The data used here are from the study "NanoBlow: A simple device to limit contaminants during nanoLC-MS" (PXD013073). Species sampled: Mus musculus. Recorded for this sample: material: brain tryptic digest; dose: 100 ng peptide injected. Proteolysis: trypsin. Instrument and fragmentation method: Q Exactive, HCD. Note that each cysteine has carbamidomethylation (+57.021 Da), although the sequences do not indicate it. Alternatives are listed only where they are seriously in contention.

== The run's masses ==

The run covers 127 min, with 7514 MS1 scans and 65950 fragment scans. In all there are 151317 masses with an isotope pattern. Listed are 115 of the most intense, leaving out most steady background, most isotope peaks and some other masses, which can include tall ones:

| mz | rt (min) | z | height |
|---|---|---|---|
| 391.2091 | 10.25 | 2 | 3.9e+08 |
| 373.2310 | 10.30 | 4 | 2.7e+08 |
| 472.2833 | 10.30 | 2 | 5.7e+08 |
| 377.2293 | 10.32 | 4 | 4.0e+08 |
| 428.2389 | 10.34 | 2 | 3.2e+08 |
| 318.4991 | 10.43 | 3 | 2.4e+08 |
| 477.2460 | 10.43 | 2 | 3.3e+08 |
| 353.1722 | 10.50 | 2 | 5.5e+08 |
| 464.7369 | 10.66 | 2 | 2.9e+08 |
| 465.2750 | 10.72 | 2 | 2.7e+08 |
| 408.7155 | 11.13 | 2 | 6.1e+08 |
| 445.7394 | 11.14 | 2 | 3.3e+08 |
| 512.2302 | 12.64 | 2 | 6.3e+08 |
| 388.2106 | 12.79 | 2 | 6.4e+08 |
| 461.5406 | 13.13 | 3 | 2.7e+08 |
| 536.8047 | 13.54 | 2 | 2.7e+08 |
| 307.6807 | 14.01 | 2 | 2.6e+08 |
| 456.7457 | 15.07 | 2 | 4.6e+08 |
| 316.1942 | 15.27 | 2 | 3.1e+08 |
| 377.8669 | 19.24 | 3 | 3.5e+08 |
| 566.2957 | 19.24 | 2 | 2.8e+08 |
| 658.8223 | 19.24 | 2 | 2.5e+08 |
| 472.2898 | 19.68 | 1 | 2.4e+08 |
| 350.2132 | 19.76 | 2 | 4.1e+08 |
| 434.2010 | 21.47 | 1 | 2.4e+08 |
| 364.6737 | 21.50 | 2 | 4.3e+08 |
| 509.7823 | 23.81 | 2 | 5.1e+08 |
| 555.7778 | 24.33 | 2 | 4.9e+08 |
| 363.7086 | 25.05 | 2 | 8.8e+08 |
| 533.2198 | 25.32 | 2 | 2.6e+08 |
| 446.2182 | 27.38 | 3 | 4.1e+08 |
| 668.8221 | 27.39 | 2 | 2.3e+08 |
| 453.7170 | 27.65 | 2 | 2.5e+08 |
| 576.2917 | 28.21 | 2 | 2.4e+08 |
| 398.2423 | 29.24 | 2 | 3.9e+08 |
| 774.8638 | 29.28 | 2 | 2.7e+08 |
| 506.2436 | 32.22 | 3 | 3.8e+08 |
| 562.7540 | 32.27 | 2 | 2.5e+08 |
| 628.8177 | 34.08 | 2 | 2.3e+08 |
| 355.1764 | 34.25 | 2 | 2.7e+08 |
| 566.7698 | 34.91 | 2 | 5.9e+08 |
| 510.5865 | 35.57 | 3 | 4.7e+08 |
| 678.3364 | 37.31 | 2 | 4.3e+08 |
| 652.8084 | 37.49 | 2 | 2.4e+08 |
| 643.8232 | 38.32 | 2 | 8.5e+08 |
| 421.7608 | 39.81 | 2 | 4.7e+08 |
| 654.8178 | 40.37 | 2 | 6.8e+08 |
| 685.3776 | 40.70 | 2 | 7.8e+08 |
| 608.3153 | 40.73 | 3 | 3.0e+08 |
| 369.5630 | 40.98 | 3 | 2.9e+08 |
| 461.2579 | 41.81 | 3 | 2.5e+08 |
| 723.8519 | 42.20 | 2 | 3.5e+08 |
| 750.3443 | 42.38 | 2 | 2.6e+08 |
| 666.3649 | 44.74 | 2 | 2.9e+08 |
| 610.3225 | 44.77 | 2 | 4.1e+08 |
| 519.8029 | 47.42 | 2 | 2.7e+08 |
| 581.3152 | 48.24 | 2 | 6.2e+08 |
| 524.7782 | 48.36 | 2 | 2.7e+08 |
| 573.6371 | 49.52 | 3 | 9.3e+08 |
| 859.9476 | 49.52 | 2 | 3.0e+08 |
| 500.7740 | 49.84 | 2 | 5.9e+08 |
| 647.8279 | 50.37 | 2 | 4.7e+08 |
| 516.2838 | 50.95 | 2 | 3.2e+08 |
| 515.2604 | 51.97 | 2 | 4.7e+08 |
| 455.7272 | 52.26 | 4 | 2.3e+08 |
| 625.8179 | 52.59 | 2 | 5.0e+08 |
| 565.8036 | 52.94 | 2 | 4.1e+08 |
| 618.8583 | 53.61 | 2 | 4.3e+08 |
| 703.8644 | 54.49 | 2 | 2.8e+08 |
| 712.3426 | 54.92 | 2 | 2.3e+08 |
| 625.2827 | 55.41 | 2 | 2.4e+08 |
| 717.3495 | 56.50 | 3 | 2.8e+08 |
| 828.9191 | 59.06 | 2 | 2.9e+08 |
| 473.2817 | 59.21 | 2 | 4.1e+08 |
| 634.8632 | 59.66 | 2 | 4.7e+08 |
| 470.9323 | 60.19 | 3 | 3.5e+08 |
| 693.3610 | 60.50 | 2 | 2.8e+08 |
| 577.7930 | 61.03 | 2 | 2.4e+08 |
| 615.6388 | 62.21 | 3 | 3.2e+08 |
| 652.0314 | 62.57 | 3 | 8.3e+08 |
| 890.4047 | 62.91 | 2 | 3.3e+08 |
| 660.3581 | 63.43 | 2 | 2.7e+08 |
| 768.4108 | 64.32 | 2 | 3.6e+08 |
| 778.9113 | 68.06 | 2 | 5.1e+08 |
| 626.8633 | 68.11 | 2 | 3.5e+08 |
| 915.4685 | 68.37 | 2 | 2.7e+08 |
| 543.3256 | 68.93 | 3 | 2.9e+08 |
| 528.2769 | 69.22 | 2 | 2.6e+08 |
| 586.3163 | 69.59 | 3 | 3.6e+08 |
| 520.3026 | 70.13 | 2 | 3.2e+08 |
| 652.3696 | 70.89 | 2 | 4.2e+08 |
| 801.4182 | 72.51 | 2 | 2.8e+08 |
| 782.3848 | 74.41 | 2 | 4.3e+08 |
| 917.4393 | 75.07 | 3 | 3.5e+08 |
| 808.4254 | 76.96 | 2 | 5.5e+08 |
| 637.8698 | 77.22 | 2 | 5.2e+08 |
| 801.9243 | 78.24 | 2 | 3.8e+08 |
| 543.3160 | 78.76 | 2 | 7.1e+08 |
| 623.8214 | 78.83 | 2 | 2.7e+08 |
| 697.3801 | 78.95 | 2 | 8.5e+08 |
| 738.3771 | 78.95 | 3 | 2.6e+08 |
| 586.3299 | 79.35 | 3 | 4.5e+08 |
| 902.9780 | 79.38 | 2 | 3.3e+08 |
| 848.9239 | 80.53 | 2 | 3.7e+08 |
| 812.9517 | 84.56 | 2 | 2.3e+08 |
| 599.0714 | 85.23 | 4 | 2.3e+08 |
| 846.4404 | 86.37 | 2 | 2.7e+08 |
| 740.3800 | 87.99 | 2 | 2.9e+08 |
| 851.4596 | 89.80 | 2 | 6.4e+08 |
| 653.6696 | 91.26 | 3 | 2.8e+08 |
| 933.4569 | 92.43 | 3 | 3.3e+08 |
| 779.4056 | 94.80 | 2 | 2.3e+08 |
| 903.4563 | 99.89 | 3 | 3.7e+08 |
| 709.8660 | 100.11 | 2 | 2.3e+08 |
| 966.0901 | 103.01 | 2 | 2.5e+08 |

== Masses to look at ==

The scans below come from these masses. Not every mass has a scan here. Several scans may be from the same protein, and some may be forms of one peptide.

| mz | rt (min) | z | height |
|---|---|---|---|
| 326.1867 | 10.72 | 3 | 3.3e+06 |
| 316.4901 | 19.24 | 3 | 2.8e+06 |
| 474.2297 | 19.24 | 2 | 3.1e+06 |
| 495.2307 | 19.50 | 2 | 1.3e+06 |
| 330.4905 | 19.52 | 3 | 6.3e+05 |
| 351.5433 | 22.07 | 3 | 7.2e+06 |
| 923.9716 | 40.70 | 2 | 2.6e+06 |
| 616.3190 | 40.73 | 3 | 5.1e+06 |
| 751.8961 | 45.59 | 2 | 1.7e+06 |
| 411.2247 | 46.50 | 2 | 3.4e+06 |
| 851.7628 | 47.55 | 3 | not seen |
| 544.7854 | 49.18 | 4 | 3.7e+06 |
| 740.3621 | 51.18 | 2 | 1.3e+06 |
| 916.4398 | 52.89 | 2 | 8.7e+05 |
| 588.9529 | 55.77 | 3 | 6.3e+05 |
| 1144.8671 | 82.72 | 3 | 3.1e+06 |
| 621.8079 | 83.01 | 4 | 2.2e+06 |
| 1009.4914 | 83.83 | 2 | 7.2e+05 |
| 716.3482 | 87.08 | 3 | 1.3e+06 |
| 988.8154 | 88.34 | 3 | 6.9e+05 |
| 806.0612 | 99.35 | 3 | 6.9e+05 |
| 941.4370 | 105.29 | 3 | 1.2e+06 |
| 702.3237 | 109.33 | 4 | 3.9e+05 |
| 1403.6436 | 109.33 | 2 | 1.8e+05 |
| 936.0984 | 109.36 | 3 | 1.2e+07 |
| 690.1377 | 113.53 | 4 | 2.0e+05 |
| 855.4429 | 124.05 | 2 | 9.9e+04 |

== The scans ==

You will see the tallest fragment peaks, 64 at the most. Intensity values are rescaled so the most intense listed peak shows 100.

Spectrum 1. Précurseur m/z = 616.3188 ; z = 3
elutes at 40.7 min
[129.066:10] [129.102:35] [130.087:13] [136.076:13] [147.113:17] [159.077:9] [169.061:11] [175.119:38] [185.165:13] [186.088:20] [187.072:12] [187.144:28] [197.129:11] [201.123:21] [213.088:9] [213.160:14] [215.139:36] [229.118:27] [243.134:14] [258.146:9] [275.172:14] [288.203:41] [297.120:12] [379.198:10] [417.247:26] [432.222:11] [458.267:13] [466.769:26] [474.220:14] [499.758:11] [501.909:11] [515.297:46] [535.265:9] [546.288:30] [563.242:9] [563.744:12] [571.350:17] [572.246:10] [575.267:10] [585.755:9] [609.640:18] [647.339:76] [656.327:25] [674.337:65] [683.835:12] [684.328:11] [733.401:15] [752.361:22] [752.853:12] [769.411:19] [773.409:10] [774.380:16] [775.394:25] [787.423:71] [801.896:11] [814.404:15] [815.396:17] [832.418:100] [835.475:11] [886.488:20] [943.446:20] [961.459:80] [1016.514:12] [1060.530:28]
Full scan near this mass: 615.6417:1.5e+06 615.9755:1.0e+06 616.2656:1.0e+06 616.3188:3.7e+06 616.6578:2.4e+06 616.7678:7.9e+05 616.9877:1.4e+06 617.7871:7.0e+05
Annotated peaks:
m/z 175.119: y1 +R
m/z 288.203: y2 +I
m/z 417.247: y3 +E
m/z 546.288: y4 +E
m/z 647.339: y5 +T
m/z 775.394: y6 +Q
m/z 832.418: y7 +G
m/z 961.459: y8 +E
m/z 1060.530: y9 +V
m/z 474.220: b4
m/z 575.267: b5 +T
m/z 674.337: b6 +V
m/z 787.423: b7 +I
m/z 886.488: b8 +V
m/z 379.198: y6-H2O 2+
m/z 814.404: y7-H2O
m/z 815.396: y7-NH3
m/z 943.446: y8-H2O
m/z 656.327: b6-H2O
m/z 769.411: b7-H2O
m/z 499.758: b9-NH3 2+
m/z 159.077: int. EG-CO
m/z 169.061: int. EG-H2O
m/z 185.165: int. VI-CO
m/z 186.088: int. GQ
m/z 187.072: int. EG
m/z 201.123: int. TV
m/z 213.160: int. VI
m/z 215.139: int. EI-CO
m/z 229.118: int. VE
m/z 243.134: int. EI
m/z 258.146: int. EK
First choice: SEKETVIVEGQTEEIR, probability 99%

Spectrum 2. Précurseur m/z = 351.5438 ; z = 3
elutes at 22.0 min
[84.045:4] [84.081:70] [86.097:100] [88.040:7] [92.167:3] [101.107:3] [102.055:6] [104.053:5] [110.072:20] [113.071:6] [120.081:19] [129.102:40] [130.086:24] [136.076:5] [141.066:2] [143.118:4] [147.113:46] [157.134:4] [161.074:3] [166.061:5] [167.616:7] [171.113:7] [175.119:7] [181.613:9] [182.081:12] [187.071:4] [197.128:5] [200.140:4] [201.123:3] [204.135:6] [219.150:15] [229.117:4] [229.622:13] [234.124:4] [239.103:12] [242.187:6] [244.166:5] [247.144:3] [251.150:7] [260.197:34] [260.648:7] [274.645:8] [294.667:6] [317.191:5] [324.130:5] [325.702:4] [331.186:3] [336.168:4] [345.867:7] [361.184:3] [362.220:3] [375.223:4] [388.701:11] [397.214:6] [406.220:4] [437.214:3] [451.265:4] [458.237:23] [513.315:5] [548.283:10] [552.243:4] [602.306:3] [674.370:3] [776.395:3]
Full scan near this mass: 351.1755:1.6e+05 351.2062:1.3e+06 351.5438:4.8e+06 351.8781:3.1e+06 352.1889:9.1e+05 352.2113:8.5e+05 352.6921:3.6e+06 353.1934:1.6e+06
Annotated peaks:
m/z 147.113: y1 +K
m/z 260.197: y2 +I
m/z 375.223: y3 +D
m/z 674.370: y6 +GEI
m/z 406.220: y7 2+ +H
m/z 242.187: b2 +KI
m/z 397.214: b7 2+
m/z 129.102: y1-H2O
m/z 130.086: y1-NH3
m/z 362.220: b3-NH3
m/z 181.613: b3-NH3 2+
m/z 548.283: b5-NH3
m/z 274.645: b5-NH3 2+
m/z 331.186: b6-NH3 2+
m/z 776.395: b7-NH3
m/z 388.701: b7-NH3 2+
m/z 101.107: a1
m/z 345.867: p-NH3 3+
m/z 187.071: int. GE
m/z 201.123: int. ID-CO
m/z 229.117: int. ID
m/z 251.150: int. IH
m/z 324.130: int. HGE
m/z 437.214: int. IHGE
m/z 84.045: imm(E-H2O)
m/z 84.081: imm(K-NH3)
m/z 86.097: imm(L/I)
m/z 88.040: imm(D)
m/z 102.055: imm(E)
m/z 110.072: imm(H)
First choice: KIHGEIDIK, probability 99%

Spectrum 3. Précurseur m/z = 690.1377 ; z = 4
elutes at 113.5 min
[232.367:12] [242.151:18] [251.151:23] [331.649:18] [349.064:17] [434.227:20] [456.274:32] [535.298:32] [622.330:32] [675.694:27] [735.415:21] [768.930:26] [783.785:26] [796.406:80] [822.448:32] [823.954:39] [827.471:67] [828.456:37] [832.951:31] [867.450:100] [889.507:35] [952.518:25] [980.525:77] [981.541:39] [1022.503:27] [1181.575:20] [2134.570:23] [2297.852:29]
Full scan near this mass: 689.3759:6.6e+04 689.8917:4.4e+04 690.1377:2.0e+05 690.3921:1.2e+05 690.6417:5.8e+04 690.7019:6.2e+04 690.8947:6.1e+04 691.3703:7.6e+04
Annotated peaks:
m/z 828.456: y8
m/z 768.930: y14 2+
m/z 832.951: y15 2+ +Q
m/z 889.507: y16 2+ +L
m/z 981.541: y18 2+ +AL
m/z 456.274: b3 +RWL
m/z 796.406: b7
m/z 867.450: b8 +A
m/z 434.227: b8 2+
m/z 980.525: b9 +L
m/z 823.954: y15-H2O 2+
m/z 242.151: int. LQ
m/z 251.151: int. IH
First choice: RWLPAGDALLQMITIHLPSPVTAQ(deam)K, probability 70%; alternatively RWLPAGDALLQ(deam)MITIHLPSPVTAQK, probability 5%

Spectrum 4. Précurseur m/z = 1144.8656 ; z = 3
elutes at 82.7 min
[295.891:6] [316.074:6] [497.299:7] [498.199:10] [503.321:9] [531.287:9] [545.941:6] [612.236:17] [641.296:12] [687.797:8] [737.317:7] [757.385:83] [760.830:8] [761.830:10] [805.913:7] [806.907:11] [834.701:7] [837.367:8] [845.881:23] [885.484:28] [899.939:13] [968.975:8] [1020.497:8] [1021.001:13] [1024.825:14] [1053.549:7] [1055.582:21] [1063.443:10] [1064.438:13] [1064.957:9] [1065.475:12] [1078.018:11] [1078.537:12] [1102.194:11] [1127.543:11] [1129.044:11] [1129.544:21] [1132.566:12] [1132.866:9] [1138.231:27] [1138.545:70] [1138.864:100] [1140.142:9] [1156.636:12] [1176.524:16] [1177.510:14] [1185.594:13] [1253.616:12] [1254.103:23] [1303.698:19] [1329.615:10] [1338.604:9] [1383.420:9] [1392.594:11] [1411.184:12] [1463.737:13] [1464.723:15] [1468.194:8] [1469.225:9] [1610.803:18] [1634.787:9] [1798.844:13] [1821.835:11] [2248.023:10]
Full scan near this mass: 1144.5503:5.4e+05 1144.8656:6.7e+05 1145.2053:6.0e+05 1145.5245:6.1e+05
Annotated peaks:
m/z 531.287: y4
m/z 757.385: y6 +PE
m/z 885.484: y7 +K
m/z 1055.582: y9 +GL
m/z 1156.636: y10 +T
m/z 1303.698: y11 +F
m/z 1463.737: y12 +C
m/z 1610.803: y13 +F
m/z 805.913: y13 2+
m/z 1798.844: y15 +GM
m/z 899.939: y15 2+
m/z 1020.497: y17 2+ +QI
m/z 1078.018: y18 2+ +D
m/z 1253.616: y21 2+ +HIT
m/z 498.199: b5
m/z 612.236: b6 +N
m/z 1063.443: b9 +WQH
m/z 1176.524: b10 +I
m/z 1392.594: b12 +TD
m/z 760.830: b13 2+ +Q
m/z 845.881: b15 2+ +IG
m/z 1064.957: b18 2+ +MFC
m/z 687.797: b12-H2O 2+
m/z 837.367: b15-NH3 2+
m/z 1329.615: b23-NH3 2+
m/z 1138.545: p-H2O 3+
m/z 1138.864: p-NH3 3+
m/z 1021.001: y17 2+ isotope
m/z 1064.438: b9 isotope
First choice: EGSSHNWQHITDQIGMFCFTGLKPEQVER at M+1, probability 40%; alternatively EGSSHNWQHITDQ(deam)IGMFCFTGLKPEQVER, probability 40%

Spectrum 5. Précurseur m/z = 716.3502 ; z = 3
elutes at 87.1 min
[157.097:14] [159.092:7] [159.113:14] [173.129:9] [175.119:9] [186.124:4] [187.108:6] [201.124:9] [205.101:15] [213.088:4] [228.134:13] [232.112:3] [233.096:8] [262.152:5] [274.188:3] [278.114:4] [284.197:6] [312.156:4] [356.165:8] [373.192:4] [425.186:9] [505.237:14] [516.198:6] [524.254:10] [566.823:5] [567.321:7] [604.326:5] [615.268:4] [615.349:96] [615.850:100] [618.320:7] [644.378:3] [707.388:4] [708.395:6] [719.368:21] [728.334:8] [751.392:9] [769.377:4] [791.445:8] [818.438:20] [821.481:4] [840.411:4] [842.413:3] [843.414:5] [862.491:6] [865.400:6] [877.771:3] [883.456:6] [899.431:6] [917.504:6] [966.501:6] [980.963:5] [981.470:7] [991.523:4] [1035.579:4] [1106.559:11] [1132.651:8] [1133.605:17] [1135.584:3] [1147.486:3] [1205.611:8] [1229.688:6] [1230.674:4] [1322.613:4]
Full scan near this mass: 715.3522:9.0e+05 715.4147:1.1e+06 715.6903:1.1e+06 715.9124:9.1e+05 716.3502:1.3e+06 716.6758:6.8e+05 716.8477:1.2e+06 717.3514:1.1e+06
Annotated peaks:
m/z 175.119: y1 +R
m/z 274.188: y2 +V
m/z 604.326: y5 +AQM
m/z 751.392: y6 +F
m/z 842.413: y13 2+
m/z 899.431: y14 2+ +N
m/z 980.963: y15 2+ +Y
m/z 187.108: b2 +SV
m/z 159.113: a2
m/z 159.092: imm(W)
m/z 981.470: y15 2+ isotope
First choice: SVYNFCDKPWVFAQMVR, probability 90%

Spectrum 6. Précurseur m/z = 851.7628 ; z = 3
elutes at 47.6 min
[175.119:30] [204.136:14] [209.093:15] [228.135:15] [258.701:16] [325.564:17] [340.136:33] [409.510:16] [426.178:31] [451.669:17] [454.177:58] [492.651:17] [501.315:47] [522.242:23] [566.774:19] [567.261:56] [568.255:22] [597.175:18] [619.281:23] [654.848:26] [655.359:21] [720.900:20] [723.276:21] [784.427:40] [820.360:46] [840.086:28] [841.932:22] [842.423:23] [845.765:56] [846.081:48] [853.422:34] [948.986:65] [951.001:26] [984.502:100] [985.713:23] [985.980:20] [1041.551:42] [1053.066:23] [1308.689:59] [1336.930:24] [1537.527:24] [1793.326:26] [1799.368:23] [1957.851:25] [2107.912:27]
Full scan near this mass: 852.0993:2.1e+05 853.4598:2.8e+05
Annotated peaks:
m/z 175.119: y1 +R
m/z 501.315: y4 +KPT
m/z 784.427: y7 +PAD
m/z 1308.689: y12
m/z 654.848: y12 2+
m/z 948.986: y17 2+
m/z 984.502: y18 2+ +A
m/z 209.093: b2-H2O
m/z 340.136: b3-H2O
m/z 454.177: b4-H2O
m/z 567.261: b5-H2O
m/z 228.135: int. NL
First choice: EPMNLASQMNKPGIQEPADKPTR at M+1, probability 90%

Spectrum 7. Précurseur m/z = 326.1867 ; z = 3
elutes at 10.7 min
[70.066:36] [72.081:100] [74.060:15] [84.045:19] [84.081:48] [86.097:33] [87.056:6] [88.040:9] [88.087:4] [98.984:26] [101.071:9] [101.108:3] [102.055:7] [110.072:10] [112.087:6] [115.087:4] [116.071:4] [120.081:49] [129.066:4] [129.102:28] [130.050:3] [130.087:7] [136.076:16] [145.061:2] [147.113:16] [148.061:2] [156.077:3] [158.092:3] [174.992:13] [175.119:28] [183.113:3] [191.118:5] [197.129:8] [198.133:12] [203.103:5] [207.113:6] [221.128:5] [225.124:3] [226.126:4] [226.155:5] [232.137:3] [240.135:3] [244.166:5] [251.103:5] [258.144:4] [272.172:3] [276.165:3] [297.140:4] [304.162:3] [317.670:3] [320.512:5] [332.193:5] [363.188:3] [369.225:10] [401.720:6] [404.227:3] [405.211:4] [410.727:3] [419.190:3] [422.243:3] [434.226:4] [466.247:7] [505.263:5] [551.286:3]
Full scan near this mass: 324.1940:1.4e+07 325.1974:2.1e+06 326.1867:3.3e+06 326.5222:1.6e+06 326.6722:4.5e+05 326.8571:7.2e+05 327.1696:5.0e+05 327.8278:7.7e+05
Annotated peaks:
m/z 147.113: y1 +K
m/z 74.060: y1 2+
m/z 244.166: y2 +P
m/z 129.102: y1-H2O
m/z 130.087: y1-NH3
m/z 226.155: y2-H2O
m/z 101.108: a1
m/z 320.512: p-NH3 3+
m/z 70.066: imm(P)
m/z 84.081: imm(K-NH3)
m/z 88.040: imm(D)
m/z 136.076: imm(Y)
First choice: KYDTPKPK, probability 30%

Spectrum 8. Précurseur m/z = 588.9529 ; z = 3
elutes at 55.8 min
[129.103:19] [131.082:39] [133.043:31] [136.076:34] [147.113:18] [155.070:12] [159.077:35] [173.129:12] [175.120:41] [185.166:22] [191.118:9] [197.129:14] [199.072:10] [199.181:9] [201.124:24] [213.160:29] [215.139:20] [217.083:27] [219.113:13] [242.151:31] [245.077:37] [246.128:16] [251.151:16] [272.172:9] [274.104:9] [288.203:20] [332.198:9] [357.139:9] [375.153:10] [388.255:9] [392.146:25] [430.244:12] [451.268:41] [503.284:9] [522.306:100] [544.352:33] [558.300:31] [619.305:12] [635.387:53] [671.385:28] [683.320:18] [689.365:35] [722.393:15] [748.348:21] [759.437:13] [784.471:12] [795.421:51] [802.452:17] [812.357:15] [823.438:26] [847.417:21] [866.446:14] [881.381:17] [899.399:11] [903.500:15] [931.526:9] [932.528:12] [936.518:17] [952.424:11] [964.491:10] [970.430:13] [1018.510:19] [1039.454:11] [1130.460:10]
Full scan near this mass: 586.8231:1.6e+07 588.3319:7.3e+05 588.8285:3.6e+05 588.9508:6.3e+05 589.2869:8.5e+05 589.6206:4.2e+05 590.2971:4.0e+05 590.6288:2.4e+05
Annotated peaks:
m/z 175.120: y1 +R
m/z 288.203: y2 +I
m/z 451.268: y3 +Y
m/z 522.306: y4 +A
m/z 635.387: y5 +I
m/z 795.421: y6 +C
m/z 866.446: y7 +A
m/z 251.151: b2 +IH
m/z 683.320: b6
m/z 812.357: b7 +E
m/z 899.399: b8 +S
m/z 970.430: b9 +A
m/z 1130.460: b10 +C
m/z 881.381: b8-H2O
m/z 952.424: b9-H2O
m/z 133.043: imm(C(cam))
m/z 136.076: imm(Y)
First choice: IHLM(ox)GDESACIAYIR, probability 99%

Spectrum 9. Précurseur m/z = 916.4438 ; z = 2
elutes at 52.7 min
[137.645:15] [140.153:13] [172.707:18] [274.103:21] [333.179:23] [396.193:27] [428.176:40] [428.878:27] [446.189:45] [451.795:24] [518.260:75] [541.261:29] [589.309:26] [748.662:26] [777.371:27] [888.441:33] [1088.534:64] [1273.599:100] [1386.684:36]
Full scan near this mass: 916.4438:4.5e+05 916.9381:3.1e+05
Annotated peaks:
m/z 333.179: y3 +ADK
m/z 518.260: y5 +GQ
m/z 888.441: y9
m/z 1088.534: y11 +AE
m/z 1273.599: y13 +GQ
m/z 1386.684: y14 +L
m/z 274.103: b3 +SGE
m/z 446.189: b5 +TA
m/z 428.176: b5-H2O
m/z 541.261: b6-H2O
First choice: SGETALGQAEEAAVGQADK, probability 90%

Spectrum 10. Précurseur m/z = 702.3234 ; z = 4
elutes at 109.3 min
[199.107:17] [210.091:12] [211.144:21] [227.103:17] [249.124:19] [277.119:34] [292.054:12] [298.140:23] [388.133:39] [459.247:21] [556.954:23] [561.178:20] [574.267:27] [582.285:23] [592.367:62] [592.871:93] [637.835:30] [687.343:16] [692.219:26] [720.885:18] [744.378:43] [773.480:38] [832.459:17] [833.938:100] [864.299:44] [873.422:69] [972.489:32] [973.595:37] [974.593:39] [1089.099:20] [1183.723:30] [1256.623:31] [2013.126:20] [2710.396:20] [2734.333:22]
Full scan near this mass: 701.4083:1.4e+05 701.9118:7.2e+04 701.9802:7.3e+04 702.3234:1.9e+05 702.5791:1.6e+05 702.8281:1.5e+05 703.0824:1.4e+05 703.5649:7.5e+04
Annotated peaks:
m/z 459.247: y3 +FHR
m/z 574.267: y4 +D
m/z 744.378: y6 +GL
m/z 873.422: y7 +E
m/z 972.489: y8 +V
m/z 1256.623: y11 +GNL
m/z 720.885: y13 2+ +AL
m/z 833.938: y15 2+ +PE
m/z 561.178: b5
m/z 692.219: b6 +M
m/z 864.299: b8 +TA
m/z 298.140: int. PEA
m/z 582.285: int. PEALGN
First choice: MCDPGMTAFEPEALGNLVEGLDFHR, probability 90%

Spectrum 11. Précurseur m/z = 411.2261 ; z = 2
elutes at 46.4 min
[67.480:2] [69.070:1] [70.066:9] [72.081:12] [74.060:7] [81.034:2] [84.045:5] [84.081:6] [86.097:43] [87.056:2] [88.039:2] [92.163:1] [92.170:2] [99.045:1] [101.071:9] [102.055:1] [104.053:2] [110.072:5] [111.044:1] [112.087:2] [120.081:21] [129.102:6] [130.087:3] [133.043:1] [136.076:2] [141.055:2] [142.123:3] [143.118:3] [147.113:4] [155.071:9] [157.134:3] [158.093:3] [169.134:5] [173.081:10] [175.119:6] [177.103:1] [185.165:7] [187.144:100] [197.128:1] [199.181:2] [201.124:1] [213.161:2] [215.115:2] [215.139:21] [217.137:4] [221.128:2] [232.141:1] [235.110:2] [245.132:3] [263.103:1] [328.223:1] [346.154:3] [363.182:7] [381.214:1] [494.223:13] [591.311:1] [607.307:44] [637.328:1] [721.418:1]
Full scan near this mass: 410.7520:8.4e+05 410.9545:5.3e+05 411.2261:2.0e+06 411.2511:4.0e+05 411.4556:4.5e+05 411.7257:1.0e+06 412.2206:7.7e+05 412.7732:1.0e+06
Annotated peaks:
m/z 175.119: y1 +R
m/z 232.141: y2 +G
m/z 363.182: y3 +M
m/z 494.223: y4 +M
m/z 607.307: y5 +L
m/z 215.139: b2 +TI
m/z 328.223: b3 +L
m/z 158.093: y1-NH3
m/z 215.115: y2-NH3
m/z 346.154: y3-NH3
m/z 197.128: b2-H2O
m/z 74.060: a1
m/z 187.144: a2
m/z 217.137: int. LM-CO
m/z 245.132: int. LM
m/z 86.097: imm(L/I)
m/z 104.053: imm(M)
m/z 112.087: imm(R-NH3)
First choice: TILMMGR, probability 99%

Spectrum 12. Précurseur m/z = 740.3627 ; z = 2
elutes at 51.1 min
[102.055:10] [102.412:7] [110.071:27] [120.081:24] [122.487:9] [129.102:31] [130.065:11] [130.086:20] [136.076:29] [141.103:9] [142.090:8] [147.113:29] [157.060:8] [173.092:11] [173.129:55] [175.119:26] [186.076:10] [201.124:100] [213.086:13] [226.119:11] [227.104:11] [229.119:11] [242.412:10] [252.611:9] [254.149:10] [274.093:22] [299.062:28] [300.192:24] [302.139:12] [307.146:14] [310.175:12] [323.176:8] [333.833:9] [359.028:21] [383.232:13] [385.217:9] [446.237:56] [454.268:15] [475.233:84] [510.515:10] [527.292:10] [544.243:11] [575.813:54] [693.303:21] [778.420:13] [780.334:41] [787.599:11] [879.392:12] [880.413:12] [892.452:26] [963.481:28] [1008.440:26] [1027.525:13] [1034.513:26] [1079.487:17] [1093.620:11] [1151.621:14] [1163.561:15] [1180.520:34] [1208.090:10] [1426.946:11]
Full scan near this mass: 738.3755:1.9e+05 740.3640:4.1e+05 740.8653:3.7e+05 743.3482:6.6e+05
Annotated peaks:
m/z 147.113: y1 +K
m/z 307.146: y2 +C
m/z 475.233: y4 +PA
m/z 693.303: y6 +SM
m/z 780.334: y7 +S
m/z 879.392: y8 +V
m/z 1008.440: y9 +E
m/z 1079.487: y10 +A
m/z 1180.520: y11 +T
m/z 201.124: b2 +SI
m/z 300.192: b3 +V
m/z 129.102: y1-H2O
m/z 130.086: y1-NH3
m/z 383.232: b4-H2O
m/z 454.268: b5-H2O
m/z 173.129: a2
m/z 173.092: int. TA
m/z 229.119: int. EV
m/z 102.055: imm(E)
First choice: SIVTAEVSSMPACK, probability 99%

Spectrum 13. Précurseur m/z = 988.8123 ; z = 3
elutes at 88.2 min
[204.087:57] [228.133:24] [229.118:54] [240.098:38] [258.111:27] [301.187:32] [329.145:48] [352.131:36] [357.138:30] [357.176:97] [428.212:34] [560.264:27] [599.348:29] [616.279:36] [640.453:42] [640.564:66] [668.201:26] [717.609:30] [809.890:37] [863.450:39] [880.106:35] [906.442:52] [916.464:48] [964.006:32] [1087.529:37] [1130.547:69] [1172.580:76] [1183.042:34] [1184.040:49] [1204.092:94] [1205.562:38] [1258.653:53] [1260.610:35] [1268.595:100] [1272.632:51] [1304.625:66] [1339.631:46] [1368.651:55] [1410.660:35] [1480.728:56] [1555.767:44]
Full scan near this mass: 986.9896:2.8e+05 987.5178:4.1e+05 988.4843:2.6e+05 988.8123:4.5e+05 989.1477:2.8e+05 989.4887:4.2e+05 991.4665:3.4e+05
Annotated peaks:
m/z 1339.631: y12
m/z 1410.660: y13 +A
m/z 809.890: y15 2+ +AH
m/z 1130.547: y21 2+
m/z 1204.092: y22 2+ +F
m/z 1268.595: y23 2+ +E
m/z 229.118: b2 +VE
m/z 357.176: b3 +Q
m/z 428.212: b4 +A
m/z 599.348: y5-CH4SO
m/z 329.145: int. EQA
First choice: VEQAEFSDLNLVAHANGGFSVDM(ox)EVLR at M+1, probability 55%; alternatively VEQAEFSDLN(deam)LVAHANGGFSVDM(ox)EVLR, probability 25%

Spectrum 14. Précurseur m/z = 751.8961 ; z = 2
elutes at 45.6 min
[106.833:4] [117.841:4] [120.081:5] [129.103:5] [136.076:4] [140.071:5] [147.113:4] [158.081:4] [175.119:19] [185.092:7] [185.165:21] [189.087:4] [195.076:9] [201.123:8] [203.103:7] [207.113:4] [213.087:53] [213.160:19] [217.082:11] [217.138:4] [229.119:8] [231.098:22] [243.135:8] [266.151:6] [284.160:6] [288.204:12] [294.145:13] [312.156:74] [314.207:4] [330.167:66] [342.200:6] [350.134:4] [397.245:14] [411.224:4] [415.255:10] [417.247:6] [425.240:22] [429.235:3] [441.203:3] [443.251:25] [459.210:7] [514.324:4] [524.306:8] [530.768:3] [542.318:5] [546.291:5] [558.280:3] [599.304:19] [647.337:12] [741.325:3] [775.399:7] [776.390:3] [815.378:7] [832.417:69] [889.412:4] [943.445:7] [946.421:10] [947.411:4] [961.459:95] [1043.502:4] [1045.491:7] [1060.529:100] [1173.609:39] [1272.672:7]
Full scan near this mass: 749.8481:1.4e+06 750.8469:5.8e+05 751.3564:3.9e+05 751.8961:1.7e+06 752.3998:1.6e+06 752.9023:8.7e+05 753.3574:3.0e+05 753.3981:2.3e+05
Against scan 1, the neutral mass is about 344.16 Da lighter. The peaks in common include that scan's y2, y3, y4, y5, y6, y7, y8 and y9. Shifted by that mass: that scan's b8 to 542.318 (b5 here).
Annotated peaks:
m/z 175.119: y1 +R
m/z 288.204: y2 +I
m/z 417.247: y3 +E
m/z 546.291: y4 +E
m/z 647.337: y5 +T
m/z 775.399: y6 +Q
m/z 832.417: y7 +G
m/z 961.459: y8 +E
m/z 1060.529: y9 +V
m/z 530.768: y9 2+
m/z 1173.609: y10 +I
m/z 1272.672: y11 +V
m/z 231.098: b2 +ET
m/z 330.167: b3 +V
m/z 443.251: b4 +I
m/z 542.318: b5 +V
m/z 943.445: y8-H2O
m/z 1043.502: y9-NH3
m/z 213.087: b2-H2O
m/z 312.156: b3-H2O
m/z 425.240: b4-H2O
m/z 524.306: b5-H2O
m/z 203.103: a2
m/z 415.255: a4
m/z 514.324: a5
m/z 185.165: int. VI-CO
m/z 201.123: int. TV
m/z 213.160: int. VI
m/z 229.119: int. VE
m/z 243.135: int. EI
m/z 314.207: int. TVI
m/z 342.200: int. IVE
First choice: ETVIVEGQTEEIR, probability 99%

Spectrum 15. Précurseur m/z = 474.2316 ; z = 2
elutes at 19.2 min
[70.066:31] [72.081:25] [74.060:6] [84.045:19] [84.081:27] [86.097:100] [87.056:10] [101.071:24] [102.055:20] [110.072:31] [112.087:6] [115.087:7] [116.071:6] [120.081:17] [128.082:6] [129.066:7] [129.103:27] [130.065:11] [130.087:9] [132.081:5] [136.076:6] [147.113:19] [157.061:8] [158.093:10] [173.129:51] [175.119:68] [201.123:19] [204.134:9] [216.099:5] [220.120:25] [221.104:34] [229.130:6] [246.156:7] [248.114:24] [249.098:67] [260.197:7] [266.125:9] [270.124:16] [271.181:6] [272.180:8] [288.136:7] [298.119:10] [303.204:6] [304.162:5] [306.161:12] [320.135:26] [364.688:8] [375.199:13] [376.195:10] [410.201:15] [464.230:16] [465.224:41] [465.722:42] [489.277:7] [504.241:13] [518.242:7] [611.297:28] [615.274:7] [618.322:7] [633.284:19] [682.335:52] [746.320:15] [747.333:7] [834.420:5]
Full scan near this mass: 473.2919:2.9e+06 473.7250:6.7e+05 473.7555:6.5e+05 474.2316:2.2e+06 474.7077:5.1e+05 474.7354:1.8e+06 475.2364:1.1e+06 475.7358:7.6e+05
Annotated peaks:
m/z 175.119: y1 +R
m/z 246.156: y2 +A
m/z 464.230: y4 +SM
m/z 611.297: y5 +F
m/z 682.335: y6 +A
m/z 410.201: y7 2+ +H
m/z 266.125: b2 +QH
m/z 158.093: y1-NH3
m/z 229.130: y2-NH3
m/z 248.114: b2-H2O
m/z 249.098: b2-NH3
m/z 320.135: b3-NH3
m/z 101.071: a1
m/z 465.224: p-H2O 2+
m/z 84.045: imm(Q-NH3)
m/z 110.072: imm(H)
m/z 112.087: imm(R-NH3)
m/z 120.081: imm(F)
m/z 465.722: p-H2O 2+ isotope
First choice: QHAFSMAR, probability 99%

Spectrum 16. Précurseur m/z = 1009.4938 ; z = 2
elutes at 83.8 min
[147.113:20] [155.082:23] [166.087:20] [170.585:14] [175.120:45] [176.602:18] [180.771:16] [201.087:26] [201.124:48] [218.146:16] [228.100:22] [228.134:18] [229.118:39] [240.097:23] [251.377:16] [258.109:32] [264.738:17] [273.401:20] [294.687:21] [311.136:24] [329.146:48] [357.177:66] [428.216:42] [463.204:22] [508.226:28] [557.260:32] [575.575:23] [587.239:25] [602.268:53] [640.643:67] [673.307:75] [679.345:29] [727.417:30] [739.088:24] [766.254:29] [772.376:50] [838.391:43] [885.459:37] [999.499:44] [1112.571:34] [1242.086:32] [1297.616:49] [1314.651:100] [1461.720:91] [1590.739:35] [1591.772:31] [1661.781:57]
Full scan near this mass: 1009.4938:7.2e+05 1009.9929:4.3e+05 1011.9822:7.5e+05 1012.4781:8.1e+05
Annotated peaks:
m/z 166.087: y1 +F
m/z 602.268: y6
m/z 673.307: y7 +A
m/z 772.376: y8 +V
m/z 885.459: y9 +L
m/z 999.499: y10 +N
m/z 1112.571: y11 +L
m/z 1314.651: y13 +SD
m/z 1461.720: y14 +F
m/z 1590.739: y15 +E
m/z 1661.781: y16 +A
m/z 229.118: b2 +VE
m/z 357.177: b3 +Q
m/z 428.216: b4 +A
m/z 557.260: b5 +E
m/z 1297.616: y13-NH3
m/z 201.124: a2
m/z 201.087: int. AE
m/z 228.134: int. LN
m/z 240.097: int. EQ-H2O
m/z 258.109: int. EQ
m/z 311.136: int. EQA-H2O
m/z 329.146: int. EQA
First choice: VEQAEFSDLNLVAHANGGF, probability 99%

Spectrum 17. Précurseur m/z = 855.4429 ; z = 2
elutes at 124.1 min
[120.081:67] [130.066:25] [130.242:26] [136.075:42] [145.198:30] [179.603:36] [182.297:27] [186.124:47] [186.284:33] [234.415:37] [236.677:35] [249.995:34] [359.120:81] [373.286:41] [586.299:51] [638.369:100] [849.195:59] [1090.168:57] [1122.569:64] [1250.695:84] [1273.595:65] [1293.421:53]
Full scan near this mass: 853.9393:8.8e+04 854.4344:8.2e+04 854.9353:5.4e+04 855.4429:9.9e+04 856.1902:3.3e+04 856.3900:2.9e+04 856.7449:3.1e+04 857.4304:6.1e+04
Annotated peaks:
m/z 1122.569: y9
m/z 1250.695: y10 +K
First choice: EITDKITTDEM(ox)IKR at M+1, probability 55%

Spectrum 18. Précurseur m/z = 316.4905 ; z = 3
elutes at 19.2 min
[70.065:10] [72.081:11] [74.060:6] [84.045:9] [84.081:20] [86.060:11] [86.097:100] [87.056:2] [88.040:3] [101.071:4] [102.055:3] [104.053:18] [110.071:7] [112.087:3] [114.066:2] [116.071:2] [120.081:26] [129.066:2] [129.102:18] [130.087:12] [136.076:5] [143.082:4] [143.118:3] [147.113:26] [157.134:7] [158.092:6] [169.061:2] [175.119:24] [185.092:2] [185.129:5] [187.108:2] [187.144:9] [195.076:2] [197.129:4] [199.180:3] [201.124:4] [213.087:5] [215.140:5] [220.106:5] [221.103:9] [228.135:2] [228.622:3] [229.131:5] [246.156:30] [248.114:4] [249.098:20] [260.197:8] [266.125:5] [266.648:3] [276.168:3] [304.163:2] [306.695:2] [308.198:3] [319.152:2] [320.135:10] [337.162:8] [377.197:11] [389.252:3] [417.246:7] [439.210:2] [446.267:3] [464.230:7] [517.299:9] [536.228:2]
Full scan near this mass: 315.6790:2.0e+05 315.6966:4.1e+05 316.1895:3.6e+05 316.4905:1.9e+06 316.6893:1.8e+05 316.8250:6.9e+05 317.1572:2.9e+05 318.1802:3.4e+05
Same neutral mass as scan 15, at another charge and at about the same time. Recurring here: that scan's b2, y1, y2 and y4.
Annotated peaks:
m/z 175.119: y1 +R
m/z 246.156: y2 +A
m/z 377.197: y3 +M
m/z 464.230: y4 +S
m/z 266.125: b2 +QH
m/z 337.162: b3 +A
m/z 158.092: y1-NH3
m/z 229.131: y2-NH3
m/z 248.114: b2-H2O
m/z 249.098: b2-NH3
m/z 319.152: b3-H2O
m/z 320.135: b3-NH3
m/z 101.071: a1
m/z 84.045: imm(Q-NH3)
m/z 104.053: imm(M)
m/z 110.071: imm(H)
m/z 112.087: imm(R-NH3)
m/z 120.081: imm(F)
First choice: QHAFSMAR, probability 99%

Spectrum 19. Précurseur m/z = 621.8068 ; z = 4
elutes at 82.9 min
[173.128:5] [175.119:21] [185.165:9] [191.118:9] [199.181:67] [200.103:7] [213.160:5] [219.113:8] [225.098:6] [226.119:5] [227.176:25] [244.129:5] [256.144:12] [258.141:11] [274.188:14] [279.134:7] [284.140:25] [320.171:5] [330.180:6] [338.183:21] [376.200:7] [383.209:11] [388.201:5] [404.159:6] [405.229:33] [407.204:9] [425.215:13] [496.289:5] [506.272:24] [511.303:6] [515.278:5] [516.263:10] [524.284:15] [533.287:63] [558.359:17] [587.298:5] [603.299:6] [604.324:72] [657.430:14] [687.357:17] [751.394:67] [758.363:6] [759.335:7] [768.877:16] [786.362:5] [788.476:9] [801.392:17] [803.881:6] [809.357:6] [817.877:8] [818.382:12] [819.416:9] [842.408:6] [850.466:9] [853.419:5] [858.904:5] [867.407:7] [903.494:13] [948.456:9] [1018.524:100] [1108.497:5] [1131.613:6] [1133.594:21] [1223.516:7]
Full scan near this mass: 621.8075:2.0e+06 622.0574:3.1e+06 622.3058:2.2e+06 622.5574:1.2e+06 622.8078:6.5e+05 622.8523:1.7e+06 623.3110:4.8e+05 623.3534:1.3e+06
Relative to scan 5, the neutral mass is about 337.17 Da heavier. Recurring here: scan 5's y1, y2, y5, y6 and y13 2+. Shifted by that mass: that scan's b2 to 524.284 (b5 here).
Annotated peaks:
m/z 175.119: y1 +R
m/z 274.188: y2 +V
m/z 405.229: y3 +M
m/z 533.287: y4 +Q
m/z 604.324: y5 +A
m/z 751.394: y6 +F
m/z 376.200: y6 2+
m/z 850.466: y7 +V
m/z 1133.594: y9 +PW
m/z 768.877: y12 2+ +CDK
m/z 842.408: y13 2+ +F
m/z 338.183: b3 +SLH
m/z 425.215: b4 +S
m/z 524.284: b5 +V
m/z 801.392: b7 +YN
m/z 948.456: b8 +F
m/z 1108.497: b9 +C
m/z 1223.516: b10 +D
m/z 817.877: b13 2+ +KPW
m/z 867.407: b14 2+ +V
m/z 388.201: y3-NH3
m/z 515.278: y4-H2O
m/z 516.263: y4-NH3
m/z 587.298: y5-NH3
m/z 320.171: b3-H2O
m/z 407.204: b4-H2O
m/z 506.272: b5-H2O
m/z 809.357: b13-NH3 2+
m/z 858.904: b14-NH3 2+
m/z 173.128: a2
m/z 496.289: a5
m/z 191.118: int. FA-CO
m/z 200.103: int. AQ
m/z 219.113: int. FA
m/z 225.098: int. HS
m/z 244.129: int. DK
m/z 256.144: int. PW-CO
m/z 284.140: int. PW
m/z 383.209: int. PWV
m/z 404.159: int. CDK
m/z 511.303: int. KPWV
m/z 818.382: b13 2+ isotope
First choice: SLHSVYNFCDKPWVFAQMVR, probability 99%

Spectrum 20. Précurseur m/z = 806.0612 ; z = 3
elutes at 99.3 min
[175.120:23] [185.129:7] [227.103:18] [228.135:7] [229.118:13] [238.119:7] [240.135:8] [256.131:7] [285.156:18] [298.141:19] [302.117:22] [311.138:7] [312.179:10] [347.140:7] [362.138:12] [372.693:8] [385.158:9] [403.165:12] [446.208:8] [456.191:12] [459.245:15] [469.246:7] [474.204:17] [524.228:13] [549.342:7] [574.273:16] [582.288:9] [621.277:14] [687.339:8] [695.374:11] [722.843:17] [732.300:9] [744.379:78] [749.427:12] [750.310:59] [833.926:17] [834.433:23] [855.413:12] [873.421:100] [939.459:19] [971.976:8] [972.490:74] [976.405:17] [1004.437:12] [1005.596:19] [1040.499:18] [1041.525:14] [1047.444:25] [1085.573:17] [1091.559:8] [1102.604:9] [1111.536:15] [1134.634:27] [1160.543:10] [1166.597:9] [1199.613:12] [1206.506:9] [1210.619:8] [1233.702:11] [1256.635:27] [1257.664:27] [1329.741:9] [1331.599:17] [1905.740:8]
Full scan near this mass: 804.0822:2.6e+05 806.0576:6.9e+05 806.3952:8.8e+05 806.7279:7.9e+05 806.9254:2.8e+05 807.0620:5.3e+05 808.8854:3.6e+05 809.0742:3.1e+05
Compared with scan 10, the neutral mass is about 390.10 Da lighter. Shared peaks include scan 10's y3, y4, y6, y7, y8, y11 and y15 2+. Shifted by that mass: scan 10's b6 to 302.117 (b3 here), b8 to 474.204 (b5 here).
Annotated peaks:
m/z 175.120: y1 +R
m/z 312.179: y2 +H
m/z 459.245: y3 +F
m/z 574.273: y4 +D
m/z 744.379: y6 +GL
m/z 372.693: y6 2+
m/z 873.421: y7 +E
m/z 972.490: y8 +V
m/z 1085.573: y9 +L
m/z 1199.613: y10 +N
m/z 1256.635: y11 +G
m/z 833.926: y15 2+
m/z 971.976: y17 2+ +FE
m/z 302.117: b3 +PGM(ox)
m/z 403.165: b4 +T
m/z 474.204: b5 +A
m/z 621.277: b6 +F
m/z 750.310: b7 +E
m/z 976.405: b9 +PE
m/z 1047.444: b10 +A
m/z 1160.543: b11 +L
m/z 1331.599: b13 +GN
m/z 855.413: y7-H2O
m/z 238.119: b3-CH4SO
m/z 385.158: b4-H2O
m/z 456.191: b5-H2O
m/z 732.300: b7-H2O
m/z 446.208: a5
m/z 185.129: int. AL
m/z 227.103: int. EP
m/z 228.135: int. NL
m/z 229.118: int. VE
m/z 285.156: int. LGN
m/z 298.141: int. PEA
m/z 582.288: int. PEALGN
m/z 834.433: y15 2+ isotope
First choice: PGM(ox)TAFEPEALGNLVEGLDFHR, probability 75%; alternatively P(ox)GMTAFEPEALGNLVEGLDFHR, probability 25%

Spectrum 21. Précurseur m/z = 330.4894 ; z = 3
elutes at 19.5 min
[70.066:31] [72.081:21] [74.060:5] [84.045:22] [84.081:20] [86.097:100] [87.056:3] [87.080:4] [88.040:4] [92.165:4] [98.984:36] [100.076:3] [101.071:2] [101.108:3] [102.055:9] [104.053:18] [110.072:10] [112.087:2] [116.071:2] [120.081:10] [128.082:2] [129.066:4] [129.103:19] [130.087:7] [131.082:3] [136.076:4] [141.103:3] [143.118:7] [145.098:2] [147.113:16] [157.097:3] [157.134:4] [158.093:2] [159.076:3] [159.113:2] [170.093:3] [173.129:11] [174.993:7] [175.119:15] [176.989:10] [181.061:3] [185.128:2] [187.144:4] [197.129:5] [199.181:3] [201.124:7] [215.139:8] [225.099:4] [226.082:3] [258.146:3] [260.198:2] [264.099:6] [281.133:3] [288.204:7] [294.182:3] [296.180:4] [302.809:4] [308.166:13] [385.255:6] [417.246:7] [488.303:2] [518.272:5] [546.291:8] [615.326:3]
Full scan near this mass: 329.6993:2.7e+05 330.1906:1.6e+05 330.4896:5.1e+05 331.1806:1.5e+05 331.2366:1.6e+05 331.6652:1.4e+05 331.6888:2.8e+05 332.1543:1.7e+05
Annotated peaks:
m/z 147.113: y1 +K
m/z 74.060: y1 2+
m/z 294.182: y2 +F
m/z 518.272: y4 +SH
m/z 615.326: y5 +P
m/z 308.166: y5 2+
m/z 129.103: y1-H2O
m/z 130.087: y1-NH3
m/z 226.082: b2-H2O
m/z 102.055: a1
m/z 70.066: imm(P)
m/z 84.045: imm(E-H2O)
m/z 84.081: imm(K-NH3)
m/z 87.056: imm(N)
m/z 101.108: imm(K)
m/z 104.053: imm(M)
m/z 110.072: imm(H)
m/z 120.081: imm(F)
First choice: ENMPSHFK, probability 95%

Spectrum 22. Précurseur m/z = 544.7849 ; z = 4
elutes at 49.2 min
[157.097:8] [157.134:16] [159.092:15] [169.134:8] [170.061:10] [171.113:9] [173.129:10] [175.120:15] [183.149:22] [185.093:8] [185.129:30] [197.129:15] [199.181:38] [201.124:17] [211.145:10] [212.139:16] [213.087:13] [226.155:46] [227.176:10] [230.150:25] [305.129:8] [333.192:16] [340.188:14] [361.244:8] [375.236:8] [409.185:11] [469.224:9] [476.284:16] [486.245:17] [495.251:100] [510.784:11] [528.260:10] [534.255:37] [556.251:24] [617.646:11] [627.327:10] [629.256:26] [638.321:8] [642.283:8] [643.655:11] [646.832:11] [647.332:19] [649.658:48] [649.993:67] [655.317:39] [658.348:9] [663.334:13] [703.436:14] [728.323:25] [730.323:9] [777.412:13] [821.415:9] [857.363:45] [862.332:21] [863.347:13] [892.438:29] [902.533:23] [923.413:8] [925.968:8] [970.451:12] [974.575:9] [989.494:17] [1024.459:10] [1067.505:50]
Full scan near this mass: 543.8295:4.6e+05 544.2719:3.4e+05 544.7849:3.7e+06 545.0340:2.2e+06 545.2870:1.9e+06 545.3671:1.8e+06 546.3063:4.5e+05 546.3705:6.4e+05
Annotated peaks:
m/z 175.120: y1 +R
m/z 469.224: y3 +MY
m/z 629.256: y4 +C
m/z 728.323: y5 +V
m/z 857.363: y6 +E
m/z 970.451: y7 +I
m/z 1067.505: y8 +P
m/z 534.255: y8 2+
m/z 646.832: y10 2+ +PK
m/z 649.658: y16 3+
m/z 230.150: b2 +TK
m/z 638.321: b6
m/z 212.139: b2-H2O
m/z 340.188: int. PIE
m/z 409.185: int. PSSH
m/z 556.251: int. PSSHF
m/z 655.317: int. PSSHFV
m/z 730.323: int. PIEVCM
m/z 649.993: y16 3+ isotope
First choice: TKPSSHFVPKPIEVCMYR, probability 99%

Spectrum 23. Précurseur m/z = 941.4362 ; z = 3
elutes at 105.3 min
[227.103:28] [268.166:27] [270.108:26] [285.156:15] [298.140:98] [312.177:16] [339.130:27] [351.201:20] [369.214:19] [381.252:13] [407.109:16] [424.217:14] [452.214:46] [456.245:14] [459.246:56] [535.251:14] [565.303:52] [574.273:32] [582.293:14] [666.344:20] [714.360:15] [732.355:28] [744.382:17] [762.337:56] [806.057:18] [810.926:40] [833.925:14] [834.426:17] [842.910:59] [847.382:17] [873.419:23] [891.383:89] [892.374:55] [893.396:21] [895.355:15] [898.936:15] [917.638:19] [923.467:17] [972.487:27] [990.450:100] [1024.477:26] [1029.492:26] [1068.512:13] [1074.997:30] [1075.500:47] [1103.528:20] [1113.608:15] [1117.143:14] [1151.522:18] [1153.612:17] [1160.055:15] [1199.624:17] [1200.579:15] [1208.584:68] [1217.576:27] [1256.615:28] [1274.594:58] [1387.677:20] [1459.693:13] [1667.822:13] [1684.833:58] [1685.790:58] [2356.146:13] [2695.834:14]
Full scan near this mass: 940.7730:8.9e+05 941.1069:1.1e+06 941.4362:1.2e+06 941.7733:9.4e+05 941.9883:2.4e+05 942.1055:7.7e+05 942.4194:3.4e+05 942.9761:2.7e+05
Compared with scan 10, the neutral mass is about 16.02 Da heavier. Recurring here: that scan's y3, y4, y6, y7, y8 and y15 2+.
Annotated peaks:
m/z 312.177: y2 +HR
m/z 459.246: y3 +F
m/z 574.273: y4 +D
m/z 744.382: y6 +GL
m/z 873.419: y7 +E
m/z 972.487: y8 +V
m/z 1199.624: y10 +NL
m/z 833.925: y15 2+
m/z 1160.055: y21 2+
m/z 1208.584: y22 2+ +P
m/z 806.057: y22 3+
m/z 407.109: b3 +MCD
m/z 834.426: y15 2+ isotope
First choice: MCDPGM(ox)TAFEPEALGNLVEGLDFHR, probability 90%

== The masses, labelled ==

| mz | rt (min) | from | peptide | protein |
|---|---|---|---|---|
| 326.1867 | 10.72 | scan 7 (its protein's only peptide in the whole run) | KYDTPKPK (only a guess) | Ssr2, if the peptide is right (rests on one peptide) |
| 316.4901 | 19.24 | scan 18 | QHAFSMAR | Syn1 |
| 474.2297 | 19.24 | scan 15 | QHAFSMAR | Syn1 |
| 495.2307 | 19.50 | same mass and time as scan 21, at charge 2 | ENMPSHFK | Pip4k2a |
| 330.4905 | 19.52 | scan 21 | ENMPSHFK | Pip4k2a |
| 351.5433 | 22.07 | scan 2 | KIHGEIDIK | Syn1 |
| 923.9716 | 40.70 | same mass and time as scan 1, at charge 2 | SEKETVIVEGQTEEIR | Nefh |
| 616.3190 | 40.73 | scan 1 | SEKETVIVEGQTEEIR | Nefh |
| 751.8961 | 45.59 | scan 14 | ETVIVEGQTEEIR | Nefh |
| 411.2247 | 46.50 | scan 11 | TILMMGR | Eef2 |
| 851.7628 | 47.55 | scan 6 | EPMNLASQMNKPGIQEPADKPTR at M+1 | Scai |
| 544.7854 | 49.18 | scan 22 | TKPSSHFVPKPIEVCMYR | Fgf12 |
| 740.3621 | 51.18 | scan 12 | SIVTAEVSSMPACK | Trappc6b |
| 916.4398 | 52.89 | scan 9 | SGETALGQAEEAAVGQADK | Akap5 |
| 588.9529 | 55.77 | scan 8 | IHLM(ox)GDESACIAYIR | Camk2a |
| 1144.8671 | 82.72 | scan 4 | EGSSHNWQHITDQIGMFCFTGLKPEQVER at M+1 (only a guess) | Got2, if the peptide is right |
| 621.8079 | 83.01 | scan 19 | SLHSVYNFCDKPWVFAQMVR | Syn1 |
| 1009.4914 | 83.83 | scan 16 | VEQAEFSDLNLVAHANGGF | Syn1 |
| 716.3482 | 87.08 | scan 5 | SVYNFCDKPWVFAQMVR | Syn1 |
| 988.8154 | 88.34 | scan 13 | VEQAEFSDLNLVAHANGGFSVDM(ox)EVLR at M+1 (uncertain) | Syn1, if the peptide is right |
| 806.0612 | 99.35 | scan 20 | PGM(ox)TAFEPEALGNLVEGLDFHR (site uncertain) | Camk2a |
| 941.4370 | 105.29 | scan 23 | MCDPGM(ox)TAFEPEALGNLVEGLDFHR | Camk2a |
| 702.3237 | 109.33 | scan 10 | MCDPGMTAFEPEALGNLVEGLDFHR | Camk2a |
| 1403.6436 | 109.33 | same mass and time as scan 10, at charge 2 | MCDPGMTAFEPEALGNLVEGLDFHR | Camk2a |
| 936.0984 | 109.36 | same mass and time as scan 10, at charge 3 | MCDPGMTAFEPEALGNLVEGLDFHR | Camk2a |
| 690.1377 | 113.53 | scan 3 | RWLPAGDALLQMITIHLPSPVTAQ(deam)K (uncertain) | Eef2, if the peptide is right |
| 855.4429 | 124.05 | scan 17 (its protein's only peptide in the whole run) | EITDKITTDEM(ox)IKR at M+1 (uncertain) | Pds5a, if the peptide is right (rests on one peptide) |

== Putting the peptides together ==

- Scans 1 and 14: 2 peptides of Neurofilament heavy polypeptide (Nefh, P19246). These scans cover residues 448-463 of its 1090 residues.
- Scans 2, 5, 15, 16, 18 and 19: 5 peptides of Synapsin-1 (Syn1, O88935). These scans cover residues 134-161, 187-194 and 215-234 of its 706 residues. Scan 13 may belong here too.
- Scans 8, 10, 20 and 23: 3 peptides of Calcium/calmodulin-dependent protein kinase type II subunit alpha (Camk2a, P11798). These scans cover residues 372-396 and 419-433 of its 478 residues.